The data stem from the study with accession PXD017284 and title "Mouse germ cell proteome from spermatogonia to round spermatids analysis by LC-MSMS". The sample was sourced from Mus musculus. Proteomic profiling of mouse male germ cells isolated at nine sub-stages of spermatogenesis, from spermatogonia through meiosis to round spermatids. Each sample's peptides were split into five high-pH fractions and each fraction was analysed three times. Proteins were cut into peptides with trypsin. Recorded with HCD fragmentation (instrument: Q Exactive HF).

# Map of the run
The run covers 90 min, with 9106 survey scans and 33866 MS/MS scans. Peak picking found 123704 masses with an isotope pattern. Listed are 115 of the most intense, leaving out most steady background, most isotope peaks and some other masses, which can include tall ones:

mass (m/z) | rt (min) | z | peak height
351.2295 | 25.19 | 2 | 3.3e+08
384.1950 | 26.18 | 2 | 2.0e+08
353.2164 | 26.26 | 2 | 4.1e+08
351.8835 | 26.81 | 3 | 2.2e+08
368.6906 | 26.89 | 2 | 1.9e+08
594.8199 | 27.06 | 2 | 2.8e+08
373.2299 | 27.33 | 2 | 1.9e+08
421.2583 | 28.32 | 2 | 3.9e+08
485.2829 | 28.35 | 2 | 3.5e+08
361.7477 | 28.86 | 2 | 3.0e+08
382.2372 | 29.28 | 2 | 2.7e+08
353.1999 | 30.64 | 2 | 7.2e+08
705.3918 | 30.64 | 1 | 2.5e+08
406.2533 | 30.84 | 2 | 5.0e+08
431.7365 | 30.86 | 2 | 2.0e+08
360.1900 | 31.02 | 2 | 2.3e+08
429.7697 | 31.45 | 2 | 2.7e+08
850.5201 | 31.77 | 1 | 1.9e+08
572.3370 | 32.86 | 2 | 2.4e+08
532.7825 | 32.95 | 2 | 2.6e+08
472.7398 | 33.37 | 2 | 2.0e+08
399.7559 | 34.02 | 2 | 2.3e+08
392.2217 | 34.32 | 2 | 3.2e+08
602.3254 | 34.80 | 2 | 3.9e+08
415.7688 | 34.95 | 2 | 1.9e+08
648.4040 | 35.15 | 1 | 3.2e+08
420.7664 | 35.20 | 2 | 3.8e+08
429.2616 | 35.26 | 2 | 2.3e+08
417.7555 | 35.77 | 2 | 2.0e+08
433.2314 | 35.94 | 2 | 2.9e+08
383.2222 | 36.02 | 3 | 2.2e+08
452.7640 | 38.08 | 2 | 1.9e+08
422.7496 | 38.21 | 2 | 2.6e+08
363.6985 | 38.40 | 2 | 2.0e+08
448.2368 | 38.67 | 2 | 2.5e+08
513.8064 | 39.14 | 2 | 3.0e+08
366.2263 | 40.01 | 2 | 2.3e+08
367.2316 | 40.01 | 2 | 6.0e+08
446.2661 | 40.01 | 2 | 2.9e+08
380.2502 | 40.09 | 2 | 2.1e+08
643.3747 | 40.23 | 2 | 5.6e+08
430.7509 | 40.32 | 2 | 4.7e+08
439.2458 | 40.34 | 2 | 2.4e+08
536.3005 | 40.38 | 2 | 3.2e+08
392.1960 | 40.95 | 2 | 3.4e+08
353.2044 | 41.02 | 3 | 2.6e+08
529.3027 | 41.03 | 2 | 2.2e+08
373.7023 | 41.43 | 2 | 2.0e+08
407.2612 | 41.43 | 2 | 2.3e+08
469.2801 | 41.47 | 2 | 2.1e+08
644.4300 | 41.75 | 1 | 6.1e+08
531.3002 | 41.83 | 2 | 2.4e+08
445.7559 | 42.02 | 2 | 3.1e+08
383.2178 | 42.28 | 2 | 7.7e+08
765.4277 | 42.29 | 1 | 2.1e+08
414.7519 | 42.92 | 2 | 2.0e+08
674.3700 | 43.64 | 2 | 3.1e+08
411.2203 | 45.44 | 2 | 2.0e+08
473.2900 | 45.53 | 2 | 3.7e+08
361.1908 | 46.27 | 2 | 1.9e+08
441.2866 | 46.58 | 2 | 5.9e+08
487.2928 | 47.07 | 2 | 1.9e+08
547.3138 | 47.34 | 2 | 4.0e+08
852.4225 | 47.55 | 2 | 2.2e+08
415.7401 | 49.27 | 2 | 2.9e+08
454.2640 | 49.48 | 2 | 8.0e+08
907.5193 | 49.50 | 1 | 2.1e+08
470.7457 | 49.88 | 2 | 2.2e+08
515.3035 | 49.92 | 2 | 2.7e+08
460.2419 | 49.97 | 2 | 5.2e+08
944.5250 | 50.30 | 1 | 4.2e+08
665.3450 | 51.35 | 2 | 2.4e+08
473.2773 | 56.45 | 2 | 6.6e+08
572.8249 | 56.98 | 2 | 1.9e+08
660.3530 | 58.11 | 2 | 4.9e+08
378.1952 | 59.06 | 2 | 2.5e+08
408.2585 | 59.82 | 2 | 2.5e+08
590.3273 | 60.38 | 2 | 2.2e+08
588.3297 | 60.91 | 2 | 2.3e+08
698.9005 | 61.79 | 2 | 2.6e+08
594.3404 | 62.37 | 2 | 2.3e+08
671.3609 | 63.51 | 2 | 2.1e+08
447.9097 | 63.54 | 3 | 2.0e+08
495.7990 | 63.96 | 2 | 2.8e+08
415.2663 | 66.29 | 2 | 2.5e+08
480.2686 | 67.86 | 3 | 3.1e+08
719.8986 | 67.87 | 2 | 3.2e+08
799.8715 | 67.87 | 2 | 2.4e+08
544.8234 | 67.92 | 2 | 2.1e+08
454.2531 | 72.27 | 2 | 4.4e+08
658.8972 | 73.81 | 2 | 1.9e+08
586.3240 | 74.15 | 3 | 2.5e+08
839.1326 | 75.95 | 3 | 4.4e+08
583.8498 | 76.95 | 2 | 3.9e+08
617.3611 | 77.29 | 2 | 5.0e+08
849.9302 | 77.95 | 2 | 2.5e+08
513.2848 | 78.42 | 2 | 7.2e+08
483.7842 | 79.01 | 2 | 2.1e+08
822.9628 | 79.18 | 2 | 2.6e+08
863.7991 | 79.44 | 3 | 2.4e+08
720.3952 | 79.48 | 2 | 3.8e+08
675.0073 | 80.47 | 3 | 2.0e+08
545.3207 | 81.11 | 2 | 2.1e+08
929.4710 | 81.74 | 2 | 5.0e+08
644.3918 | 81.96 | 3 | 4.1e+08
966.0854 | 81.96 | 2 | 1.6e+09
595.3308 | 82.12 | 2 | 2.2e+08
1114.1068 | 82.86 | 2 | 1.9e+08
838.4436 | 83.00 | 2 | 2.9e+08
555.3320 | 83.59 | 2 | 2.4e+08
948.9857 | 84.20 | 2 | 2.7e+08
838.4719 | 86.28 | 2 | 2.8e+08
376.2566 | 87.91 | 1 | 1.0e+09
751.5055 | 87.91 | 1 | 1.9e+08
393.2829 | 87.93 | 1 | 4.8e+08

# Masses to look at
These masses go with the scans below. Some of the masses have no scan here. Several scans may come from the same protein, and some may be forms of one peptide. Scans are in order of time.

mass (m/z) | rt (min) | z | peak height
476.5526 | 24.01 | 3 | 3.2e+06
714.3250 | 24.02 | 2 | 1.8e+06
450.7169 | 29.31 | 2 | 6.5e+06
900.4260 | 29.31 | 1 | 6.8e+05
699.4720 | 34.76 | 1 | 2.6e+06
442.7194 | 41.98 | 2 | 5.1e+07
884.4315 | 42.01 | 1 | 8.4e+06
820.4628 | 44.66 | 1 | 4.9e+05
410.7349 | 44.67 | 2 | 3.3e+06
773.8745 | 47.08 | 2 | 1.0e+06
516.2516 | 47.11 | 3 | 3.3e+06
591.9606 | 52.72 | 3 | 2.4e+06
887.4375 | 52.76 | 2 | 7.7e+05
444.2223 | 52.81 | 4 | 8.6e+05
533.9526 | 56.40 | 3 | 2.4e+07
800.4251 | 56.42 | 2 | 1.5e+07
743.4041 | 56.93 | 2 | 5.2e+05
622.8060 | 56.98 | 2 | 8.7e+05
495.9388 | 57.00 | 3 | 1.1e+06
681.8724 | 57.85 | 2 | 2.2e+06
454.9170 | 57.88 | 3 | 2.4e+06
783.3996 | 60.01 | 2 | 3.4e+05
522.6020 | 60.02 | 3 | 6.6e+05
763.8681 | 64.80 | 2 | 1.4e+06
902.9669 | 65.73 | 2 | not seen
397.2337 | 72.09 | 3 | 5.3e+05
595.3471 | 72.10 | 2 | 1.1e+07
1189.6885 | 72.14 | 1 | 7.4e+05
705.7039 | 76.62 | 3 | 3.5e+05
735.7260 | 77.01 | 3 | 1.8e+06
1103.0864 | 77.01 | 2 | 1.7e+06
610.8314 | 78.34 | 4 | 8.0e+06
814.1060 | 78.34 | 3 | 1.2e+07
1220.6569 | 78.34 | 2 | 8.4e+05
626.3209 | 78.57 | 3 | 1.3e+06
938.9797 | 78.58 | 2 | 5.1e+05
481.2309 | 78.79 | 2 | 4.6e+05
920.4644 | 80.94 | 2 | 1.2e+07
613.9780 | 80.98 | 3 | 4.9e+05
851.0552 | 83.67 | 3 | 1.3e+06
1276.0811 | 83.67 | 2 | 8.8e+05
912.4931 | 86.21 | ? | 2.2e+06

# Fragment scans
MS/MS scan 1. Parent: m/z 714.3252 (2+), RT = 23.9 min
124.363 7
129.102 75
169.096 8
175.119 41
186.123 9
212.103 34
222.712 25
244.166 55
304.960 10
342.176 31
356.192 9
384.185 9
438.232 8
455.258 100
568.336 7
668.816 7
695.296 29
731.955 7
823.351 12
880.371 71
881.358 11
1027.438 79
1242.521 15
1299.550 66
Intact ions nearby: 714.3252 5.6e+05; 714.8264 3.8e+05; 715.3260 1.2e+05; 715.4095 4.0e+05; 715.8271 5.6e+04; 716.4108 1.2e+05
Peak identities: 169.096 is b2-NH3; 175.119 is y1; 186.123 is b2; 384.185 is b4-NH3; 695.296 is y5; 823.351 is y6; 880.371 is y7; 1027.438 is y8; 1242.521 is y10; 1299.550 is y11
Match: KGSQFGQSC(+57.02)C(+57.02)LR (0.99)
Protein: Bifunctional glutamate/proline--tRNA ligase (Eprs1, Q8CGC7)

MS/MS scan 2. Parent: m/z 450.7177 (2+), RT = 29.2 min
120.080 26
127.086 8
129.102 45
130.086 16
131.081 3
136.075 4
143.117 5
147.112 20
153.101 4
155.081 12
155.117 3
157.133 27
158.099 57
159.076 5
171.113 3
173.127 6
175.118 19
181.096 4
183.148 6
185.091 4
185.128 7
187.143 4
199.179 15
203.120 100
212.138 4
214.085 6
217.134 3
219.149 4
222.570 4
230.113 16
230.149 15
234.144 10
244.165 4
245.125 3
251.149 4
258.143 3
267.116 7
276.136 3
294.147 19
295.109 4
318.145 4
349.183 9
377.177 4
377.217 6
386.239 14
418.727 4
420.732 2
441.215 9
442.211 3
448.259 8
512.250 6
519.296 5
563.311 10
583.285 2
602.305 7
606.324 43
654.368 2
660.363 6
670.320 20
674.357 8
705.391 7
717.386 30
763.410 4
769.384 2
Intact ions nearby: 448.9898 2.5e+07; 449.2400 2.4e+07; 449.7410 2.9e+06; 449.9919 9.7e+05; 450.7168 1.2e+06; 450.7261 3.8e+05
Peak identities: 120.080 is imm F; 129.102 is y1-H2O; 130.086 is y1-NH3; 147.112 is y1; 203.120 is a2; 230.113 is int SAA; 230.149 is y2-CH4SO; 258.143 is int VSA; 276.136 is y2-H2O; 294.147 is y2; 318.145 is b3; 377.177 is int SAAF; 377.217 is y3-CH4SO; 441.215 is y3; 512.250 is y4; 583.285 is y5; 606.324 is y6-CH4SO; 670.320 is y6; 705.391 is y7-CH4SO; 769.384 is y7
Match: MVSAAFM(+15.99)K (0.99)
Protein: DNA replication licensing factor MCM3 (Mcm3, P25206)

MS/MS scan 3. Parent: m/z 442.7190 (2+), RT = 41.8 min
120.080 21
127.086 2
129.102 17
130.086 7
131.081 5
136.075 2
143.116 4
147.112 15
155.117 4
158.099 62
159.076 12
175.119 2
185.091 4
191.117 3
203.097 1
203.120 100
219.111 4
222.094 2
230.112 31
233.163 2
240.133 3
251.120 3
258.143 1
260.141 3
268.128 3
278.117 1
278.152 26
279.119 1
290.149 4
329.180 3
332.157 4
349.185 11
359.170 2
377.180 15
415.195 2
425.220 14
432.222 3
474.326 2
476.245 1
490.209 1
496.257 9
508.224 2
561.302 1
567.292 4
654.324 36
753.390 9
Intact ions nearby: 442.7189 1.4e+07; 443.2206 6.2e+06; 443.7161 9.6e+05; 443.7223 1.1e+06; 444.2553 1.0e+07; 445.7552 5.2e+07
Against scan 2, the neutral mass is about 16.00 Da lighter. Shared peaks include scan 2's y1. Moved by the same mass: that scan's y2 to 278.152, y3 to 425.220, y4 to 496.257, y5 to 567.292, y6 to 654.324.
Peak identities: 120.080 is imm F; 129.102 is y1-H2O; 130.086 is y1-NH3; 131.081 is int SA-CO; 147.112 is y1; 159.076 is int SA; 191.117 is int AF-CO; 203.120 is a2; 219.111 is int AF; 230.112 is int SAA; 240.133 is int VSA-H2O; 258.143 is int VSA; 260.141 is y2-H2O; 278.152 is y2; 290.149 is a3; 329.180 is int VSAA; 377.180 is int SAAF; 425.220 is y3; 496.257 is y4; 567.292 is y5; 654.324 is y6; 753.390 is y7
Match: MVSAAFMK (0.99)
Protein: DNA replication licensing factor MCM3 (Mcm3, P25206)

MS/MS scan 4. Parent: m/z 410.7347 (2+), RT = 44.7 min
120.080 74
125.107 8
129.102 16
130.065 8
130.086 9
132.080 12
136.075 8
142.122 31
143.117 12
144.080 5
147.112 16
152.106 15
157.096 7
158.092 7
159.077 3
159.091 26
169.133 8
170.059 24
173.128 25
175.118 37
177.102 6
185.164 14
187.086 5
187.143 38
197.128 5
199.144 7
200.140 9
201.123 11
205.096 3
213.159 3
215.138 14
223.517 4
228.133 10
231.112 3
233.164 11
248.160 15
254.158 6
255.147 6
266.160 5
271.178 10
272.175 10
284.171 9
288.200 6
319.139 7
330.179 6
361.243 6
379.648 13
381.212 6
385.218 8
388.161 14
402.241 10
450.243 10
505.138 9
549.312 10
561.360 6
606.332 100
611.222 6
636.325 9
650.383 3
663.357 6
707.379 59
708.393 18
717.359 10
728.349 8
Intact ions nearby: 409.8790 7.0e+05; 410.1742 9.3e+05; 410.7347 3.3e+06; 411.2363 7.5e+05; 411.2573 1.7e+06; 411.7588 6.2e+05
Peak identities: 120.080 is imm F; 158.092 is y1-NH3; 159.077 is int TG; 175.118 is y1; 177.102 is int GF-CO; 187.143 is a2; 197.128 is b2-H2O; 200.140 is int NI-CO; 205.096 is int GF; 215.138 is b2; 228.133 is int NI; 271.178 is y2-NH3; 288.200 is y2; 319.139 is int GFN; 385.218 is y3-NH3; 402.241 is y3; 549.312 is y4; 606.332 is y5; 707.379 is y6
Match: LTGFNIR (0.99)
Protein: Centromere protein P (Cenpp, Q9CZ92)

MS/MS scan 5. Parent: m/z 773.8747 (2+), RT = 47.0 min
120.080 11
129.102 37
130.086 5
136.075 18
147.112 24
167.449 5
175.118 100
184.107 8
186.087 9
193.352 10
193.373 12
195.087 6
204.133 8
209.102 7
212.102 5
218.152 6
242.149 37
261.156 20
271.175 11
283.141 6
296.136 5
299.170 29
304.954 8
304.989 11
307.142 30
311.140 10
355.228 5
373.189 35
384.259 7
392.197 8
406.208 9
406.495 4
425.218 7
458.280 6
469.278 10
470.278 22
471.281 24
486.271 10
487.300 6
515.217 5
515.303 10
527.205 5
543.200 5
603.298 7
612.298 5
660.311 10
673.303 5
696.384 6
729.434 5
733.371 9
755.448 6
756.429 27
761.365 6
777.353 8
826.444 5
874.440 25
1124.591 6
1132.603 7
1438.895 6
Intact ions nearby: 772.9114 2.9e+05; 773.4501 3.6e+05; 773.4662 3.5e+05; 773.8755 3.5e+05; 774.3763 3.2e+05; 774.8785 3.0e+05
Peak identities: 120.080 is imm F; 129.102 is y1-H2O; 130.086 is y1-NH3; 147.112 is y1; 204.133 is y2; 212.102 is b2-CH4SO; 261.156 is y3; 392.197 is y4; 543.200 is b4-NH3; 603.298 is y6; 660.311 is y7; 673.303 is b5; 761.365 is y8; 874.440 is y9; 1124.591 is y11
Match: QM(+15.99)FHIITGPNMGGK (0.99)
Protein: DNA mismatch repair protein Msh2 (Msh2, P43247)

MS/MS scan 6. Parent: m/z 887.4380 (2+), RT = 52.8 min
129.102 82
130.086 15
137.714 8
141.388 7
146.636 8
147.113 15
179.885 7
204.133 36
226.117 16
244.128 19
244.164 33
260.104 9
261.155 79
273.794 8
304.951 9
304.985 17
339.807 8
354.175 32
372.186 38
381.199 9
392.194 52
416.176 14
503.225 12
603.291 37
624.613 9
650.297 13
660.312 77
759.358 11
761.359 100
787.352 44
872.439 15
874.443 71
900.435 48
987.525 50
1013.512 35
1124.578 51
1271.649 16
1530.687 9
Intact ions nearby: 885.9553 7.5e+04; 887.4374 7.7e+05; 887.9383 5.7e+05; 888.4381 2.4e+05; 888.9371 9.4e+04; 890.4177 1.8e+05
Compared with scan 5, the neutral mass is about 227.13 Da heavier. The peaks in common include scan 5's y2, y3, y4, y6, y7, y8, y9 and y11. Shifted by that mass: that scan's b5 to 900.435 (b7 here).
Peak identities: 129.102 is y1-H2O; 130.086 is y1-NH3; 147.113 is y1; 204.133 is y2; 226.117 is b2-H2O; 244.128 is b2; 260.104 is int QM; 261.155 is y3; 354.175 is b3-H2O; 372.186 is b3; 392.194 is y4; 416.176 is int MFH; 503.225 is b4; 603.291 is y6; 650.297 is b5; 660.312 is y7; 759.358 is a6; 761.359 is y8; 787.352 is b6; 872.439 is a7; 874.443 is y9; 900.435 is b7; 987.525 is y10; 1013.512 is b8; 1124.578 is y11; 1271.649 is y12
Match: DKQMFHIITGPNMGGK (0.99)
Protein: DNA mismatch repair protein Msh2 (Msh2, P43247)

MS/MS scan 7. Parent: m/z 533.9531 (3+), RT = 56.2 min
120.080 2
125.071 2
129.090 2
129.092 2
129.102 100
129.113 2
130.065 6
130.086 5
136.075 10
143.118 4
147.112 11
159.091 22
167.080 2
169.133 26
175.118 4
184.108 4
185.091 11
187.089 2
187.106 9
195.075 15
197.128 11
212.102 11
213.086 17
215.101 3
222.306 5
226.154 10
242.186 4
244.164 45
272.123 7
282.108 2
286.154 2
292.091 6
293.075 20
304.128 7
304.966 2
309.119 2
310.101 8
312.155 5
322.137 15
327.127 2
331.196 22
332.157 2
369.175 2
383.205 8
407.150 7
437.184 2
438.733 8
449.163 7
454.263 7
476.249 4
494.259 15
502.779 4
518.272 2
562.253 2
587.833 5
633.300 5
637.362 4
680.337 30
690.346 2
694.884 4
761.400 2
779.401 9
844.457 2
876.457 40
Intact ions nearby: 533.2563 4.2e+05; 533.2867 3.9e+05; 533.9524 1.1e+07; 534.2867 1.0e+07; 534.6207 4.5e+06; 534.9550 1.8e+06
Peak identities: 129.102 is y1-H2O; 130.086 is y1-NH3; 136.075 is imm Y; 147.112 is y1; 159.091 is imm W; 167.080 is int SP-H2O; 169.133 is int PV-CO; 184.108 is a2; 185.091 is int SP; 187.106 is int DV-CO; 195.075 is b2-NH3; 197.128 is int PV; 212.102 is b2; 213.086 is int PD; 215.101 is int DV; 226.154 is y2-H2O; 242.186 is int LK; 244.164 is y2; 272.123 is int DVG; 286.154 is int VW; 309.119 is b3-H2O; 310.101 is b3-NH3; 312.155 is int PDV; 327.127 is b3; 331.196 is y3; 332.157 is y5-NH3^2; 369.175 is int PDVG; 383.205 is int PVW; 438.733 is y7^2; 476.249 is y4-H2O; 494.259 is y4; 502.779 is y8^2; 587.833 is y10^2; 633.300 is int PVWYS; 637.362 is y11^2; 680.337 is y5; 694.884 is y12^2; 761.400 is y6-H2O; 779.401 is y6; 876.457 is y7
Match: NPDVGLKPVWYSPK (0.99)
Protein: Bifunctional glutamate/proline--tRNA ligase (Eprs1, Q8CGC7)

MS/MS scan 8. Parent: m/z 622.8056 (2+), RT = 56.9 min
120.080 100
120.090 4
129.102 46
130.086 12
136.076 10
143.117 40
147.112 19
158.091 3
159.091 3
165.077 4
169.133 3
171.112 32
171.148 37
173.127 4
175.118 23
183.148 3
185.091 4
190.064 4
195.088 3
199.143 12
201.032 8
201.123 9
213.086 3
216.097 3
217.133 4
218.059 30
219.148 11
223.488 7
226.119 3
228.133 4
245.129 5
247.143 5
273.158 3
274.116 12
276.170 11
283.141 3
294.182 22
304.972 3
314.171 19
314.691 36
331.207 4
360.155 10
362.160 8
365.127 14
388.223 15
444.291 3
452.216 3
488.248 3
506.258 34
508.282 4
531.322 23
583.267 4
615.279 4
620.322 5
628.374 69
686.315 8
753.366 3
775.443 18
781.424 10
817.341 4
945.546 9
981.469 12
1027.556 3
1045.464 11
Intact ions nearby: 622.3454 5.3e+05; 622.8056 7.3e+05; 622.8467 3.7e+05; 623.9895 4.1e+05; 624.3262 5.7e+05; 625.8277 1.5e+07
Peak identities: 120.080 is imm F; 129.102 is y1-H2O; 130.086 is y1-NH3; 147.112 is y1; 190.064 is a2; 218.059 is b2; 276.170 is y2-H2O; 294.182 is y2; 360.155 is int PDF; 365.127 is b3; 488.248 is y4-H2O; 506.258 is y4; 781.424 is y6; 1027.556 is y8
Match: GC(+57.02)FVFKPDFK (0.99)
Protein: Origin recognition complex subunit 3 (Orc3, Q9JK30)

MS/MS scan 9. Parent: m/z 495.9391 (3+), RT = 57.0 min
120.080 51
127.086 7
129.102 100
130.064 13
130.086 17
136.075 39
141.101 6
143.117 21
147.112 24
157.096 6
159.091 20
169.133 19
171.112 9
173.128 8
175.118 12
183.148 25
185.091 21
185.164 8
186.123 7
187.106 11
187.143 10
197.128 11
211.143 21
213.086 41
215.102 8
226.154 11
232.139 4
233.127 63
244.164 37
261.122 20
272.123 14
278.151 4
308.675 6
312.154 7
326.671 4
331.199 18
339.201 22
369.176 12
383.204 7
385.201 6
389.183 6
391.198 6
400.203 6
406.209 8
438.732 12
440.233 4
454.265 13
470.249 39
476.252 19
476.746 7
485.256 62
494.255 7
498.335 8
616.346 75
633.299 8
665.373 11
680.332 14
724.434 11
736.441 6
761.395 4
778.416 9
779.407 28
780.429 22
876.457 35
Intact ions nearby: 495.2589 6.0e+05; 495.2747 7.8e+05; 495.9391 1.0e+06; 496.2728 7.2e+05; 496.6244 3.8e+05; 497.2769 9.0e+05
Relative to scan 7, this peptide measures about 114.04 Da lighter. Shared peaks include scan 7's y1, y2, y3, y4, y5, y6, y7 and y7^2. Shifted by that mass: scan 7's b3 to 213.086 (b2 here).
Peak identities: 129.102 is y1-H2O; 130.086 is y1-NH3; 136.075 is imm Y; 147.112 is y1; 157.096 is y3-H2O^2; 159.091 is imm W; 185.091 is a2; 213.086 is b2; 226.154 is y2-H2O; 244.164 is y2; 272.123 is int DVG; 312.154 is b3; 331.199 is y3; 369.176 is b4; 383.204 is int PVW; 438.732 is y7^2; 476.252 is y4-H2O; 494.255 is y4; 633.299 is int PVWYS; 680.332 is y5; 761.395 is y6-H2O; 779.407 is y6; 876.457 is y7
Match: PDVGLKPVWYSPK (0.99)
Protein: Bifunctional glutamate/proline--tRNA ligase (Eprs1, Q8CGC7)

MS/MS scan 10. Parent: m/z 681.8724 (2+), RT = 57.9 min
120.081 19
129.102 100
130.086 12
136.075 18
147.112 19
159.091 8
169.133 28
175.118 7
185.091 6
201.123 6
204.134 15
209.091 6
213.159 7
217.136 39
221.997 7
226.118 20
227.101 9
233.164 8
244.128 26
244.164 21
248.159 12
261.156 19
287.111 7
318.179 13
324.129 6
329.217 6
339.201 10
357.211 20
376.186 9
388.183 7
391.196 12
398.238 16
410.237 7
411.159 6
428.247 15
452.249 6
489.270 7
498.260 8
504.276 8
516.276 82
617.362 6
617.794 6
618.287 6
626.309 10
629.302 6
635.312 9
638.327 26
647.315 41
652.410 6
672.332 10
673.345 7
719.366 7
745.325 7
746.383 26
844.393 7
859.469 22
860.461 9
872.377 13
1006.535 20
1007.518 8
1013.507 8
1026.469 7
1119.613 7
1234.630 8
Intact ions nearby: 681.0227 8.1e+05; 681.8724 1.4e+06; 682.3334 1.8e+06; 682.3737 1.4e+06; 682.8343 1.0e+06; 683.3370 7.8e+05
Peak identities: 120.081 is imm F; 129.102 is y1-H2O; 130.086 is y1-NH3; 147.112 is y1; 204.134 is y2; 213.159 is int LV; 226.118 is b2-H2O; 227.101 is b2-NH3; 244.128 is b2; 261.156 is y3; 318.179 is y4; 329.217 is a3; 339.201 is b3-H2O; 357.211 is b3; 376.186 is int DIF; 489.270 is int DIFL; 498.260 is y6-H2O; 504.276 is b4; 516.276 is y6; 617.362 is b5; 629.302 is y7-H2O; 647.315 is y7; 746.383 is y8; 859.469 is y9; 1006.535 is y10; 1119.613 is y11; 1234.630 is y12
Match: KDIFLVMPTGGGK (0.99)
Protein: ATP-dependent DNA helicase Q1 (Recql, Q9Z129)

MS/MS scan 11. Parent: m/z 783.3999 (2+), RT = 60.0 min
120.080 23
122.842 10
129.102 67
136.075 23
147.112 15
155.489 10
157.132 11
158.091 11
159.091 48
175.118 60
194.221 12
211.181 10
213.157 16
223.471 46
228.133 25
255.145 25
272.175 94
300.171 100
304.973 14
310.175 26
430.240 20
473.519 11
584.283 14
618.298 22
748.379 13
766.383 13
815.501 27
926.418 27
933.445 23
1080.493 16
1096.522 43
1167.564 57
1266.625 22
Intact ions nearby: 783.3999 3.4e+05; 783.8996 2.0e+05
Peak identities: 158.091 is y1-NH3; 159.091 is imm W; 175.118 is y1; 213.157 is int LV; 228.133 is int VAG; 272.175 is a2; 300.171 is b2; 430.240 is y4; 584.283 is y12^2; 618.298 is y6; 926.418 is y9; 1096.522 is y11; 1167.564 is y12; 1266.625 is y13
Match: WLVAGLGNHGMPGTR (0.99)
Protein: Probable peptidyl-tRNA hydrolase (Ptrh1, Q8BW00)

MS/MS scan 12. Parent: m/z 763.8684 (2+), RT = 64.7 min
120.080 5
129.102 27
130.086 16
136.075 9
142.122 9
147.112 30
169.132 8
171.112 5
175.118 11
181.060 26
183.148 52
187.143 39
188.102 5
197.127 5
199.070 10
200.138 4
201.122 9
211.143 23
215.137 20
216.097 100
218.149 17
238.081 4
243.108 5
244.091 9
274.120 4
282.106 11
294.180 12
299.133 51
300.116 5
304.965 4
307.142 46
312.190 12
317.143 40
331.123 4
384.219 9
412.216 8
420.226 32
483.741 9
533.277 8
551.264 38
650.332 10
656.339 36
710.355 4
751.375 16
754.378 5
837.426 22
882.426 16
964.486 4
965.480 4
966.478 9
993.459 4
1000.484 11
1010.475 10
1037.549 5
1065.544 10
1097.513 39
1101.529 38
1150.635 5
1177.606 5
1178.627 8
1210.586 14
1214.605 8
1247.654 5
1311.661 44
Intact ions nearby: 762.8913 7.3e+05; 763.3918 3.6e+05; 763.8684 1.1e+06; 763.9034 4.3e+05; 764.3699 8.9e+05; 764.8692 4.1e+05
Peak identities: 129.102 is y1-H2O; 130.086 is y1-NH3; 147.112 is y1; 187.143 is int TL-CO; 188.102 is a2; 197.127 is int TL-H2O; 199.070 is b2-NH3; 201.122 is int LS; 215.137 is int TL; 216.097 is b2; 274.120 is int LC(+57.02); 299.133 is b3-H2O; 300.116 is b3-NH3; 307.142 is y2; 317.143 is b3; 412.216 is b4-H2O; 420.226 is y3; 551.264 is y4; 650.332 is y5; 751.375 is y6; 882.426 is y7; 993.459 is y8-NH3; 1010.475 is y8; 1097.513 is y9; 1210.586 is y10
Match: SQTLSQMTVMLC(+57.02)K (0.99)
Protein: Protein FAM114A2 (Fam114a2, Q8VE88)

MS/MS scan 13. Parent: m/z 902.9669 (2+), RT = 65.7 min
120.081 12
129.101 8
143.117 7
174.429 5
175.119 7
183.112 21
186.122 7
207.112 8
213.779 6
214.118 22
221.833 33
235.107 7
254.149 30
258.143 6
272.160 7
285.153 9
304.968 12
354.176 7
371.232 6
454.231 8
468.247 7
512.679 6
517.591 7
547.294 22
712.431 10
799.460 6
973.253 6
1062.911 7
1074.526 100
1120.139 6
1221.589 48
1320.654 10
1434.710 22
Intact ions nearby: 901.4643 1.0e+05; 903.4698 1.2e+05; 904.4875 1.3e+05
Peak identities: 120.081 is imm F; 175.119 is y1; 183.112 is b2-H2O; 186.122 is int VN-CO; 214.118 is int VN; 254.149 is b3-H2O; 258.143 is int SAV; 272.160 is b3; 285.153 is int AVN; 371.232 is b4; 468.247 is b5-NH3; 547.294 is y4; 1074.526 is y9; 1221.589 is y10; 1320.654 is y11; 1434.710 is y12
Match: ISAVNVFPSNTQPFQR (0.90)
Protein: WD repeat and FYVE domain-containing protein 3 (Wdfy3, Q6VNB8)

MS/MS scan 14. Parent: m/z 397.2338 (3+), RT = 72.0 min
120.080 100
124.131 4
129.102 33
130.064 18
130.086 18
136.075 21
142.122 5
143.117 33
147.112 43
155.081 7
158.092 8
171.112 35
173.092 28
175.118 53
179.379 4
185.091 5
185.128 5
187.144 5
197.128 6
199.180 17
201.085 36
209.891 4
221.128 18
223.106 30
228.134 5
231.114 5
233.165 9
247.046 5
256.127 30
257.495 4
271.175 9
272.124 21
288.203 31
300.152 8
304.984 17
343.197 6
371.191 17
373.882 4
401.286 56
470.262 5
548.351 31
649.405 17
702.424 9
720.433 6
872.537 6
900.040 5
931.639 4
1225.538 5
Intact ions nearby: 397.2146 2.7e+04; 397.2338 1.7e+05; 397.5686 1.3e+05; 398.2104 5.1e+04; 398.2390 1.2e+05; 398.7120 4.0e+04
Peak identities: 120.080 is imm F; 143.117 is a2; 155.081 is int AT-H2O; 158.092 is y1-NH3; 171.112 is b2; 173.092 is int AT; 175.118 is y1; 201.085 is int AE; 271.175 is y2-NH3; 272.124 is int AEA; 288.203 is y2; 300.152 is b3; 343.197 is a4; 371.191 is b4; 401.286 is y3; 470.262 is b5; 548.351 is y4; 649.405 is y5; 702.424 is y6-H2O; 720.433 is y6; 872.537 is y8-H2O
Match: VAEAVATFLIR (0.99)
Protein: Protein phosphatase methylesterase 1 (Ppme1, Q8BVQ5)

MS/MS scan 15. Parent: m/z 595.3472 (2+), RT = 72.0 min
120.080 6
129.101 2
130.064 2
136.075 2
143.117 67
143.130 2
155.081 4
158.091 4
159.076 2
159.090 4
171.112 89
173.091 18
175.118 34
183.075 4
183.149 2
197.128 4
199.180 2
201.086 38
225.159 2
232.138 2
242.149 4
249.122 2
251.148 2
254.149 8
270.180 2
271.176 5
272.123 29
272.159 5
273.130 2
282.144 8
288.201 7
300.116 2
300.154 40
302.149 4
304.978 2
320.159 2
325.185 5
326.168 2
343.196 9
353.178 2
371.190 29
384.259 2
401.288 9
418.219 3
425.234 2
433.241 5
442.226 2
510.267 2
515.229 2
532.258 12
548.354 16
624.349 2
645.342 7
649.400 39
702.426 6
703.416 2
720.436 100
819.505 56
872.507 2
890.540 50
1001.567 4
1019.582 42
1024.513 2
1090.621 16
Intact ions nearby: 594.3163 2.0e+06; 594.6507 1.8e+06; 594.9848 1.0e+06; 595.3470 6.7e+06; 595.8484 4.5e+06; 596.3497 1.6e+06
The same neutral mass as scan 14, in a different charge state and at about the same time. The peaks in common include that scan's b3, b4, y1, y2, y3, y4, y5 and y6.
Peak identities: 120.080 is imm F; 143.117 is a2; 155.081 is int AT-H2O; 158.091 is y1-NH3; 171.112 is b2; 173.091 is int AT; 175.118 is y1; 183.075 is int AE-H2O; 201.086 is int AE; 242.149 is int AVA; 249.122 is int TF; 271.176 is y2-NH3; 272.123 is int AEA; 272.159 is a3; 282.144 is b3-H2O; 288.201 is y2; 300.154 is b3; 302.149 is int ATF-H2O; 320.159 is int ATF; 343.196 is a4; 353.178 is b4-H2O; 371.190 is b4; 384.259 is y3-NH3; 401.288 is y3; 433.241 is int ATFL; 548.354 is y4; 649.400 is y5; 702.426 is y6-H2O; 703.416 is y6-NH3; 720.436 is y6; 819.505 is y7; 890.540 is y8; 1001.567 is y9-H2O; 1019.582 is y9; 1090.621 is y10
Match: VAEAVATFLIR (0.99)
Protein: Protein phosphatase methylesterase 1 (Ppme1, Q8BVQ5)

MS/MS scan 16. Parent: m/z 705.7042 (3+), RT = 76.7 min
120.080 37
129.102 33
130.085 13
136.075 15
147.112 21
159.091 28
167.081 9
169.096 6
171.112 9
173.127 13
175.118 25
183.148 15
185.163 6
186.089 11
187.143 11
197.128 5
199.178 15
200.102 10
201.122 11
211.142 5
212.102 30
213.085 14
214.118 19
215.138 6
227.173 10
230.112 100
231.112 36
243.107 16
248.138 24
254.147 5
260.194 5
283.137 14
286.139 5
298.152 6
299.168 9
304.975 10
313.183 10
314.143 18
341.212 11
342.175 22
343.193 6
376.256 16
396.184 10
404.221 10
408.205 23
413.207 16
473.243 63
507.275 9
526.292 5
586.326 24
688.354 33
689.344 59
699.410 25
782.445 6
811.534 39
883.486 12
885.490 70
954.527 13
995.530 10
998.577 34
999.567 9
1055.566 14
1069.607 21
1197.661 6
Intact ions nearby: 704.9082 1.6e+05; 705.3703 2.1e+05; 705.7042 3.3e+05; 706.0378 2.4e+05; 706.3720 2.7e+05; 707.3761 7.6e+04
Peak identities: 120.080 is imm F; 129.102 is y1-H2O; 130.085 is y1-NH3; 147.112 is y1; 248.138 is a2; 260.194 is y2; 782.445 is y7; 883.486 is y8; 954.527 is y9; 1055.566 is y10
Match: QFPNASLMGLTATATNHVLK selected as M+1 (0.90)
Protein: ATP-dependent DNA helicase Q1 (Recql, Q9Z129)

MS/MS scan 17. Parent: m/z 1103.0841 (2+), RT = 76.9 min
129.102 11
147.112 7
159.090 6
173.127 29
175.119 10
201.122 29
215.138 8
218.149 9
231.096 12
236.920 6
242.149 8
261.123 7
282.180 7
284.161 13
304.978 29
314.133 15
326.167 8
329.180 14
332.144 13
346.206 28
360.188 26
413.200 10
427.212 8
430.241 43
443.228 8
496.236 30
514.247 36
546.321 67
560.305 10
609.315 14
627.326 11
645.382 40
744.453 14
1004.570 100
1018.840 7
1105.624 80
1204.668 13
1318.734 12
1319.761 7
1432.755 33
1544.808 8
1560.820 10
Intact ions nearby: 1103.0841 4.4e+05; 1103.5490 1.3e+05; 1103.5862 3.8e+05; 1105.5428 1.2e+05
Peak identities: 129.102 is y1-H2O; 147.112 is y1; 173.127 is a2; 201.122 is b2; 215.138 is int LT; 218.149 is y2; 231.096 is int TE; 242.149 is int LQ; 261.123 is int PY; 284.161 is b3-H2O; 314.133 is int TET-H2O; 329.180 is y3-NH3; 332.144 is int TET; 346.206 is y3; 360.188 is int PYV; 413.200 is b4-H2O; 514.247 is b5-H2O; 546.321 is y5; 627.326 is b6-H2O; 645.382 is y6; 744.453 is y7; 1004.570 is y9; 1105.624 is y10; 1204.668 is y11; 1318.734 is y12; 1432.755 is y13; 1560.820 is y14
Match: SLTETLQNNVTPYVVSLQAK (0.99)
Protein: Origin recognition complex subunit 3 (Orc3, Q9JK30)

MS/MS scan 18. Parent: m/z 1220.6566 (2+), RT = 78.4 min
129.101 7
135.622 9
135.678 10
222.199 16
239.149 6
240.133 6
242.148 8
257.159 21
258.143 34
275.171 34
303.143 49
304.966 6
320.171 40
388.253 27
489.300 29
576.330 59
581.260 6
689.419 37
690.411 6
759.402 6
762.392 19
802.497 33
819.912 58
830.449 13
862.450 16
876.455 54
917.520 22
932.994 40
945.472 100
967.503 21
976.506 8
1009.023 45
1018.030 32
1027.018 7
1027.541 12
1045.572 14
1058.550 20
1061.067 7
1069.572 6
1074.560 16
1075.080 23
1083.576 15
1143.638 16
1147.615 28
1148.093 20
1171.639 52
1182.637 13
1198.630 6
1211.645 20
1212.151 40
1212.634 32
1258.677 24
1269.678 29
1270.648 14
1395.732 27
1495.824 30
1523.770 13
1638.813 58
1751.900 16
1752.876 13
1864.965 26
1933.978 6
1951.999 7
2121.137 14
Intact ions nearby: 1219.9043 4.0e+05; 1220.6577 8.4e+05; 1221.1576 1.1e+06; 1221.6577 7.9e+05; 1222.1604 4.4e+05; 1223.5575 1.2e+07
Peak identities: 129.101 is y1-H2O; 242.148 is int IQ; 257.159 is y2-H2O; 258.143 is y2-NH3; 275.171 is y2; 303.143 is b2-NH3; 320.171 is b2; 388.253 is y3; 489.300 is y4; 576.330 is y5; 689.419 is y6; 759.402 is b6; 762.392 is b13^2; 802.497 is y7; 819.912 is b14^2; 830.449 is b7; 876.455 is b15^2; 917.520 is y8; 932.994 is b16^2; 945.472 is b8; 967.503 is b17-H2O^2; 976.506 is b17^2; 1018.030 is b18-H2O^2; 1027.018 is b18^2; 1045.572 is y9; 1058.550 is b9; 1061.067 is y19^2; 1074.560 is b19-H2O^2; 1075.080 is b19-NH3^2; 1083.576 is b19^2; 1143.638 is a10; 1147.615 is b20^2; 1171.639 is b10; 1182.637 is y10; 1211.645 is prec-H2O^2; 1212.151 is prec-NH3^2; 1258.677 is b11; 1269.678 is y11; 1395.732 is b12; 1495.824 is y13; 1523.770 is b13; 1638.813 is b14; 1751.900 is b15; 1864.965 is b16; 1933.978 is b17-H2O; 1951.999 is b17; 2121.137 is y19
Match: YRPQTLADLISHQDILSTIQK (0.99)
Protein: Replication factor C subunit 5 (Rfc5, Q9D0F6)

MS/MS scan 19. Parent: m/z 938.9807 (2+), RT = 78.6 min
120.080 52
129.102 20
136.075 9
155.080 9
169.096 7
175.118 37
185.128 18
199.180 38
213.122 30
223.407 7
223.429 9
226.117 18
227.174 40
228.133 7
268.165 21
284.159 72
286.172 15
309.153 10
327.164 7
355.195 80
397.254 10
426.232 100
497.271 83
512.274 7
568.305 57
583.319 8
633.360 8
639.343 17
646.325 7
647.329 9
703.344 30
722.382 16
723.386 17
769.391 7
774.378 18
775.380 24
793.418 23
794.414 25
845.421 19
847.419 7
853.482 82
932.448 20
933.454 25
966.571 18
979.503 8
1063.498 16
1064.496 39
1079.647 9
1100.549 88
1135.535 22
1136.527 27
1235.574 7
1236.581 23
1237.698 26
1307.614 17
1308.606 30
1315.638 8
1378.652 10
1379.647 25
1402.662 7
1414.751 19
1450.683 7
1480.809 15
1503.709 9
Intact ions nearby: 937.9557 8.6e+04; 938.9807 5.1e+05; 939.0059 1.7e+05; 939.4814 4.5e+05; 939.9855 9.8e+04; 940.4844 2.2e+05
Peak identities: 120.080 is imm F; 129.102 is y1-H2O; 199.180 is a2; 227.174 is b2; 397.254 is y3; 512.274 is y4; 583.319 is y5; 769.391 is y6; 1100.549 is y9; 1315.638 is y11; 1402.662 is y12; 1503.709 is y13
Match: LLFTSSQPFSWADHLK (0.99)
Protein: Protein downstream neighbor of Son (Donson, Q9QXP4)

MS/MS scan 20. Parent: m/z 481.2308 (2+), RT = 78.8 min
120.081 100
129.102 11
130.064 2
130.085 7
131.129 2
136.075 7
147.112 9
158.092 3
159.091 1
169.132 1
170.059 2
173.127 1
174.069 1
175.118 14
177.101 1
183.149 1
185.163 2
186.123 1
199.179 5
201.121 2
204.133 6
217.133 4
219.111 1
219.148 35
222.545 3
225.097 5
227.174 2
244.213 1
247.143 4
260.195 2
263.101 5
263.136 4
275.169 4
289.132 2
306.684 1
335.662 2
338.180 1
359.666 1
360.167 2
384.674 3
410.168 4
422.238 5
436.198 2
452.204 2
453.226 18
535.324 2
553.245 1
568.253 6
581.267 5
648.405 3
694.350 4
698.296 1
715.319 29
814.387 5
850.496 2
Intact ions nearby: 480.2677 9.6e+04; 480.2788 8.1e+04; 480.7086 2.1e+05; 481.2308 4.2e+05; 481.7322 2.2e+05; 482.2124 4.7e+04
Peak identities: 120.081 is imm F; 158.092 is y1-NH3; 175.118 is y1; 219.148 is a2; 247.143 is b2; 263.101 is int FD; 289.132 is y2-NH3; 410.168 is int FDF; 436.198 is y3-NH3; 453.226 is y3; 568.253 is y4; 698.296 is y5-NH3; 715.319 is y5; 814.387 is y6
Match: FVFDFMR (0.99)
Protein: WD repeat and FYVE domain-containing protein 3 (Wdfy3, Q6VNB8)
Another precursor seems to contribute: SHIDQLVLIFAGK (3+), giving 147.112 is y1; 204.133 is y2; 225.097 is b2; 275.169 is y3; 338.180 is b3; 422.238 is y4; 535.324 is y5; 581.267 is b5; 648.405 is y6; 694.350 is b6

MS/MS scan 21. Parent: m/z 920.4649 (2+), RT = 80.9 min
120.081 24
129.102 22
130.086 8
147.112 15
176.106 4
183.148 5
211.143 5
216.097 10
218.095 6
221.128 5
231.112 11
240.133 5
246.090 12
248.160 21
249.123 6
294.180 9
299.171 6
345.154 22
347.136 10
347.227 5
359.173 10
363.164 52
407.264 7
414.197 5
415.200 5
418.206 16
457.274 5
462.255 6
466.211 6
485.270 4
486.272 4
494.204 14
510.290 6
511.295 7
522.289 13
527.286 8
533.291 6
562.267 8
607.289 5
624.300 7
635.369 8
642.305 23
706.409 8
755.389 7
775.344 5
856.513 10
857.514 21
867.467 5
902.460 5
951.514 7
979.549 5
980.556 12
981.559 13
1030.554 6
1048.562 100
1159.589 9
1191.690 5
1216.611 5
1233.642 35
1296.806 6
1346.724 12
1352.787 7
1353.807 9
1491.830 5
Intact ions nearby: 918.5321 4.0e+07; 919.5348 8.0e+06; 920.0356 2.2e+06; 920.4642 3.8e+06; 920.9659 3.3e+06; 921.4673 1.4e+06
Peak identities: 120.081 is imm F; 129.102 is y1-H2O; 130.086 is y1-NH3; 147.112 is y1; 216.097 is int TN; 218.095 is int NM-CO; 221.128 is a2; 231.112 is b2-H2O; 246.090 is int NM; 249.123 is b2; 294.180 is y2; 299.171 is int LGQ; 345.154 is b3-H2O; 347.136 is int TNM; 359.173 is int NML; 363.164 is b3; 407.264 is y3; 414.197 is int PGSTA; 466.211 is a4; 494.204 is b4; 522.289 is y4; 607.289 is b5; 635.369 is y5; 706.409 is y6; 775.344 is b7-NH3; 951.514 is y9; 1030.554 is y10-H2O; 1048.562 is y10; 1159.589 is y11-NH3; 1216.611 is y12-NH3; 1233.642 is y12; 1346.724 is y13
Match: FTNMLGQPGSTALDLFK (0.99)
Protein: Pre-mRNA-processing factor 40 homolog A (Prpf40a, Q9R1C7)

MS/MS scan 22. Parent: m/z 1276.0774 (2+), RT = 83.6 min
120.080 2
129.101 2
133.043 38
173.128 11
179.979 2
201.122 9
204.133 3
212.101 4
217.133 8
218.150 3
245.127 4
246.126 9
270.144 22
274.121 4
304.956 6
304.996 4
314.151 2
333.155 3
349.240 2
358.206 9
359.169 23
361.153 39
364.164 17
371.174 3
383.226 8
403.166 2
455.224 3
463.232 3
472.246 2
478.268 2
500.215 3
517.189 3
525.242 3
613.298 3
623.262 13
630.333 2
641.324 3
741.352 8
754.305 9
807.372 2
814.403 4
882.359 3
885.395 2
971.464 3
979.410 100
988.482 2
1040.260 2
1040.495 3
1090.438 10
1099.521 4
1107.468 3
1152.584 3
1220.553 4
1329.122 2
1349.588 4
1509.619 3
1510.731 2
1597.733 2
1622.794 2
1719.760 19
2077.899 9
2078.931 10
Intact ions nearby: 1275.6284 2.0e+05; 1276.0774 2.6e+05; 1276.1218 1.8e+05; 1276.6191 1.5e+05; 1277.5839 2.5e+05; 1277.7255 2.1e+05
Peak identities: 120.080 is imm F; 129.101 is y1-H2O; 133.043 is imm C(cam); 173.128 is a2; 201.122 is b2; 204.133 is y2; 212.101 is int NP; 217.133 is int PF-CO; 245.127 is int PF; 246.126 is int LC(+57.02)-CO; 274.121 is int LC(+57.02); 333.155 is a3; 359.169 is int PFN; 361.153 is b3; 364.164 is y3; 371.174 is int C(+57.02)IP; 403.166 is int LC(+57.02)E; 463.232 is y4; 500.215 is int PLC(+57.02)E; 517.189 is int PGAMC(+57.02); 613.298 is int PLC(+57.02)EL; 623.262 is y5; 741.352 is int PLC(+57.02)ELQ; 754.305 is y6; 882.359 is y8; 979.410 is y9; 1090.438 is y10-NH3; 1107.468 is y10; 1220.553 is y11; 1349.588 is y12; 1509.619 is y13; 1719.760 is y15
Match: SLC(+57.02)IPFNPLC(+57.02)ELQPGAMC(+57.02)VC(+57.02)GK (0.99)
Protein: Bifunctional glutamate/proline--tRNA ligase (Eprs1, Q8CGC7)

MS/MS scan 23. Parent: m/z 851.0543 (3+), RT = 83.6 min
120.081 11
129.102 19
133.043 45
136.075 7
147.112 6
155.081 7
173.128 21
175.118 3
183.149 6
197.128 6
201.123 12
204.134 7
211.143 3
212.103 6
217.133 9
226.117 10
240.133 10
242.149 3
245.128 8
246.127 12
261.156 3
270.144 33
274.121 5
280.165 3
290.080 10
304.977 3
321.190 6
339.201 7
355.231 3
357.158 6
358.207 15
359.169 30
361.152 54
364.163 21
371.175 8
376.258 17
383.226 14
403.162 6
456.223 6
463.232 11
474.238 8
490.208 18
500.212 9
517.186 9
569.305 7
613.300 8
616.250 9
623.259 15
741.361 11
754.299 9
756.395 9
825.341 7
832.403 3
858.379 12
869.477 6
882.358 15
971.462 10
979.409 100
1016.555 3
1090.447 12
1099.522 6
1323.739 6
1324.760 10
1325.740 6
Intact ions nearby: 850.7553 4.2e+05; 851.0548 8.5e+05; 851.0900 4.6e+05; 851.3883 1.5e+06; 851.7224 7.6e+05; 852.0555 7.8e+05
Same neutral mass as scan 22, at another charge and at about the same time. Shared peaks include that scan's b3, y2, y3, y4, y5, y6, y8 and y9.
Peak identities: 120.081 is imm F; 129.102 is y1-H2O; 133.043 is imm C(cam); 147.112 is y1; 155.081 is int PG; 173.128 is a2; 183.149 is int IP-CO; 201.123 is b2; 204.134 is y2; 211.143 is int IP; 212.103 is int NP; 217.133 is int PF-CO; 226.117 is int QP; 242.149 is int LQ; 245.128 is int PF; 246.127 is int LC(+57.02)-CO; 274.121 is int LC(+57.02); 290.080 is int C(+57.02)E; 339.201 is int LQP; 357.158 is int PGAM; 359.169 is int PFN; 361.152 is b3; 364.163 is y3; 371.175 is int C(+57.02)IP; 403.162 is int LC(+57.02)E; 456.223 is b4-H2O; 463.232 is y4; 474.238 is b4; 490.208 is y9^2; 500.212 is int PLC(+57.02)E; 517.186 is int PGAMC(+57.02); 569.305 is int PFNPL; 613.300 is int PLC(+57.02)EL; 623.259 is y5; 741.361 is int PLC(+57.02)ELQ; 754.299 is y6; 825.341 is y7; 832.403 is b7; 882.358 is y8; 979.409 is y9; 1090.447 is y10-NH3
Match: SLC(+57.02)IPFNPLC(+57.02)ELQPGAMC(+57.02)VC(+57.02)GK (0.99)
Protein: Bifunctional glutamate/proline--tRNA ligase (Eprs1, Q8CGC7)

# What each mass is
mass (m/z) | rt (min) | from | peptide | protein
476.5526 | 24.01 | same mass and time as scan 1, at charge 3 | KGSQFGQSC(+57.02)C(+57.02)LR | Eprs1
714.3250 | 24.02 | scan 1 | KGSQFGQSC(+57.02)C(+57.02)LR | Eprs1
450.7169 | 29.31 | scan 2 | MVSAAFM(+15.99)K | Mcm3
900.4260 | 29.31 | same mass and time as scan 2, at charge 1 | MVSAAFM(+15.99)K | Mcm3
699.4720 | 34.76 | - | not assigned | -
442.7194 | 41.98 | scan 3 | MVSAAFMK | Mcm3
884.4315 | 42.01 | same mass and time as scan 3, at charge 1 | MVSAAFMK | Mcm3
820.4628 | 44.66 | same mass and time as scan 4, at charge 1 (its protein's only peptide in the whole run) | LTGFNIR | Cenpp (rests on one peptide)
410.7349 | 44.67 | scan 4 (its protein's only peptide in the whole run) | LTGFNIR | Cenpp (rests on one peptide)
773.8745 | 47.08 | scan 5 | QM(+15.99)FHIITGPNMGGK | Msh2
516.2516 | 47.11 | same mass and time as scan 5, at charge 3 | QM(+15.99)FHIITGPNMGGK | Msh2
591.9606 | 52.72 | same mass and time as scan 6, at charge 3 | DKQMFHIITGPNMGGK | Msh2
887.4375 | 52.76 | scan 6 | DKQMFHIITGPNMGGK | Msh2
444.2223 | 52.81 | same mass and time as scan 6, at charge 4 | DKQMFHIITGPNMGGK | Msh2
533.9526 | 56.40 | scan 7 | NPDVGLKPVWYSPK | Eprs1
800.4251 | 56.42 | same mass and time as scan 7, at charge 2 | NPDVGLKPVWYSPK | Eprs1
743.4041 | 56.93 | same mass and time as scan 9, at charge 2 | PDVGLKPVWYSPK | Eprs1
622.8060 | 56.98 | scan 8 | GC(+57.02)FVFKPDFK | Orc3
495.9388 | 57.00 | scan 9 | PDVGLKPVWYSPK | Eprs1
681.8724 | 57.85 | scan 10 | KDIFLVMPTGGGK | Recql
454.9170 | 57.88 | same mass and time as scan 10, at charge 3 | KDIFLVMPTGGGK | Recql
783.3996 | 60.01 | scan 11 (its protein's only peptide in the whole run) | WLVAGLGNHGMPGTR | Ptrh1 (rests on one peptide)
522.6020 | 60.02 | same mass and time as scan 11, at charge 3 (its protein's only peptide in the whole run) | WLVAGLGNHGMPGTR | Ptrh1 (rests on one peptide)
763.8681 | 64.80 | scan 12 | SQTLSQMTVMLC(+57.02)K | Fam114a2
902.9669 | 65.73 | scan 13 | ISAVNVFPSNTQPFQR | Wdfy3
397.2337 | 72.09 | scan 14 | VAEAVATFLIR | Ppme1
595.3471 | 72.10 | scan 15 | VAEAVATFLIR | Ppme1
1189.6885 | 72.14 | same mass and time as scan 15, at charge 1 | VAEAVATFLIR | Ppme1
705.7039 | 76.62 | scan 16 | QFPNASLMGLTATATNHVLK selected as M+1 | Recql
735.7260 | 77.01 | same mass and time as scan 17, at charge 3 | SLTETLQNNVTPYVVSLQAK | Orc3
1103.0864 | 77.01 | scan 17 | SLTETLQNNVTPYVVSLQAK | Orc3
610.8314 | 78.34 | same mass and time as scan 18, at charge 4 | YRPQTLADLISHQDILSTIQK | Rfc5
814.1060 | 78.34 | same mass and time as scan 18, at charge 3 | YRPQTLADLISHQDILSTIQK | Rfc5
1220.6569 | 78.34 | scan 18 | YRPQTLADLISHQDILSTIQK | Rfc5
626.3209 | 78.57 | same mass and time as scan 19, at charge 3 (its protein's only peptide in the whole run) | LLFTSSQPFSWADHLK | Donson (rests on one peptide)
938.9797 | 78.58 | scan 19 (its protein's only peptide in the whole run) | LLFTSSQPFSWADHLK | Donson (rests on one peptide)
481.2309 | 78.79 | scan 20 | FVFDFMR | Wdfy3
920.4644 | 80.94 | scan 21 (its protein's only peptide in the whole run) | FTNMLGQPGSTALDLFK | Prpf40a (rests on one peptide)
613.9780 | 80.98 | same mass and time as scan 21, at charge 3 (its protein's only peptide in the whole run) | FTNMLGQPGSTALDLFK | Prpf40a (rests on one peptide)
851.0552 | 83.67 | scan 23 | SLC(+57.02)IPFNPLC(+57.02)ELQPGAMC(+57.02)VC(+57.02)GK | Eprs1
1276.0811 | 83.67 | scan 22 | SLC(+57.02)IPFNPLC(+57.02)ELQPGAMC(+57.02)VC(+57.02)GK | Eprs1
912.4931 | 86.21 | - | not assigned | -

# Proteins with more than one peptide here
- Scans 1, 7, 9, 22 and 23: 4 peptides of Bifunctional glutamate/proline--tRNA ligase (Eprs1, Q8CGC7). These scans cover residues 328-339, 536-549 and 1478-1499 of its 1512 residues.
- Scans 5 and 6: 2 peptides of DNA mismatch repair protein Msh2 (Msh2, P43247). These scans cover residues 660-675 of its 935 residues.
- Scans 8 and 17: 2 peptides of Origin recognition complex subunit 3 (Orc3, Q9JK30). These scans cover residues 16-25 and 127-146 of its 715 residues.
- Scans 10 and 16: 2 peptides of ATP-dependent DNA helicase Q1 (Recql, Q9Z129). These scans cover residues 107-119 and 244-263 of its 648 residues.
- Scans 13 and 20: 2 peptides of WD repeat and FYVE domain-containing protein 3 (Wdfy3, Q6VNB8). These scans cover residues 731-746 and 1961-1967 of its 3508 residues.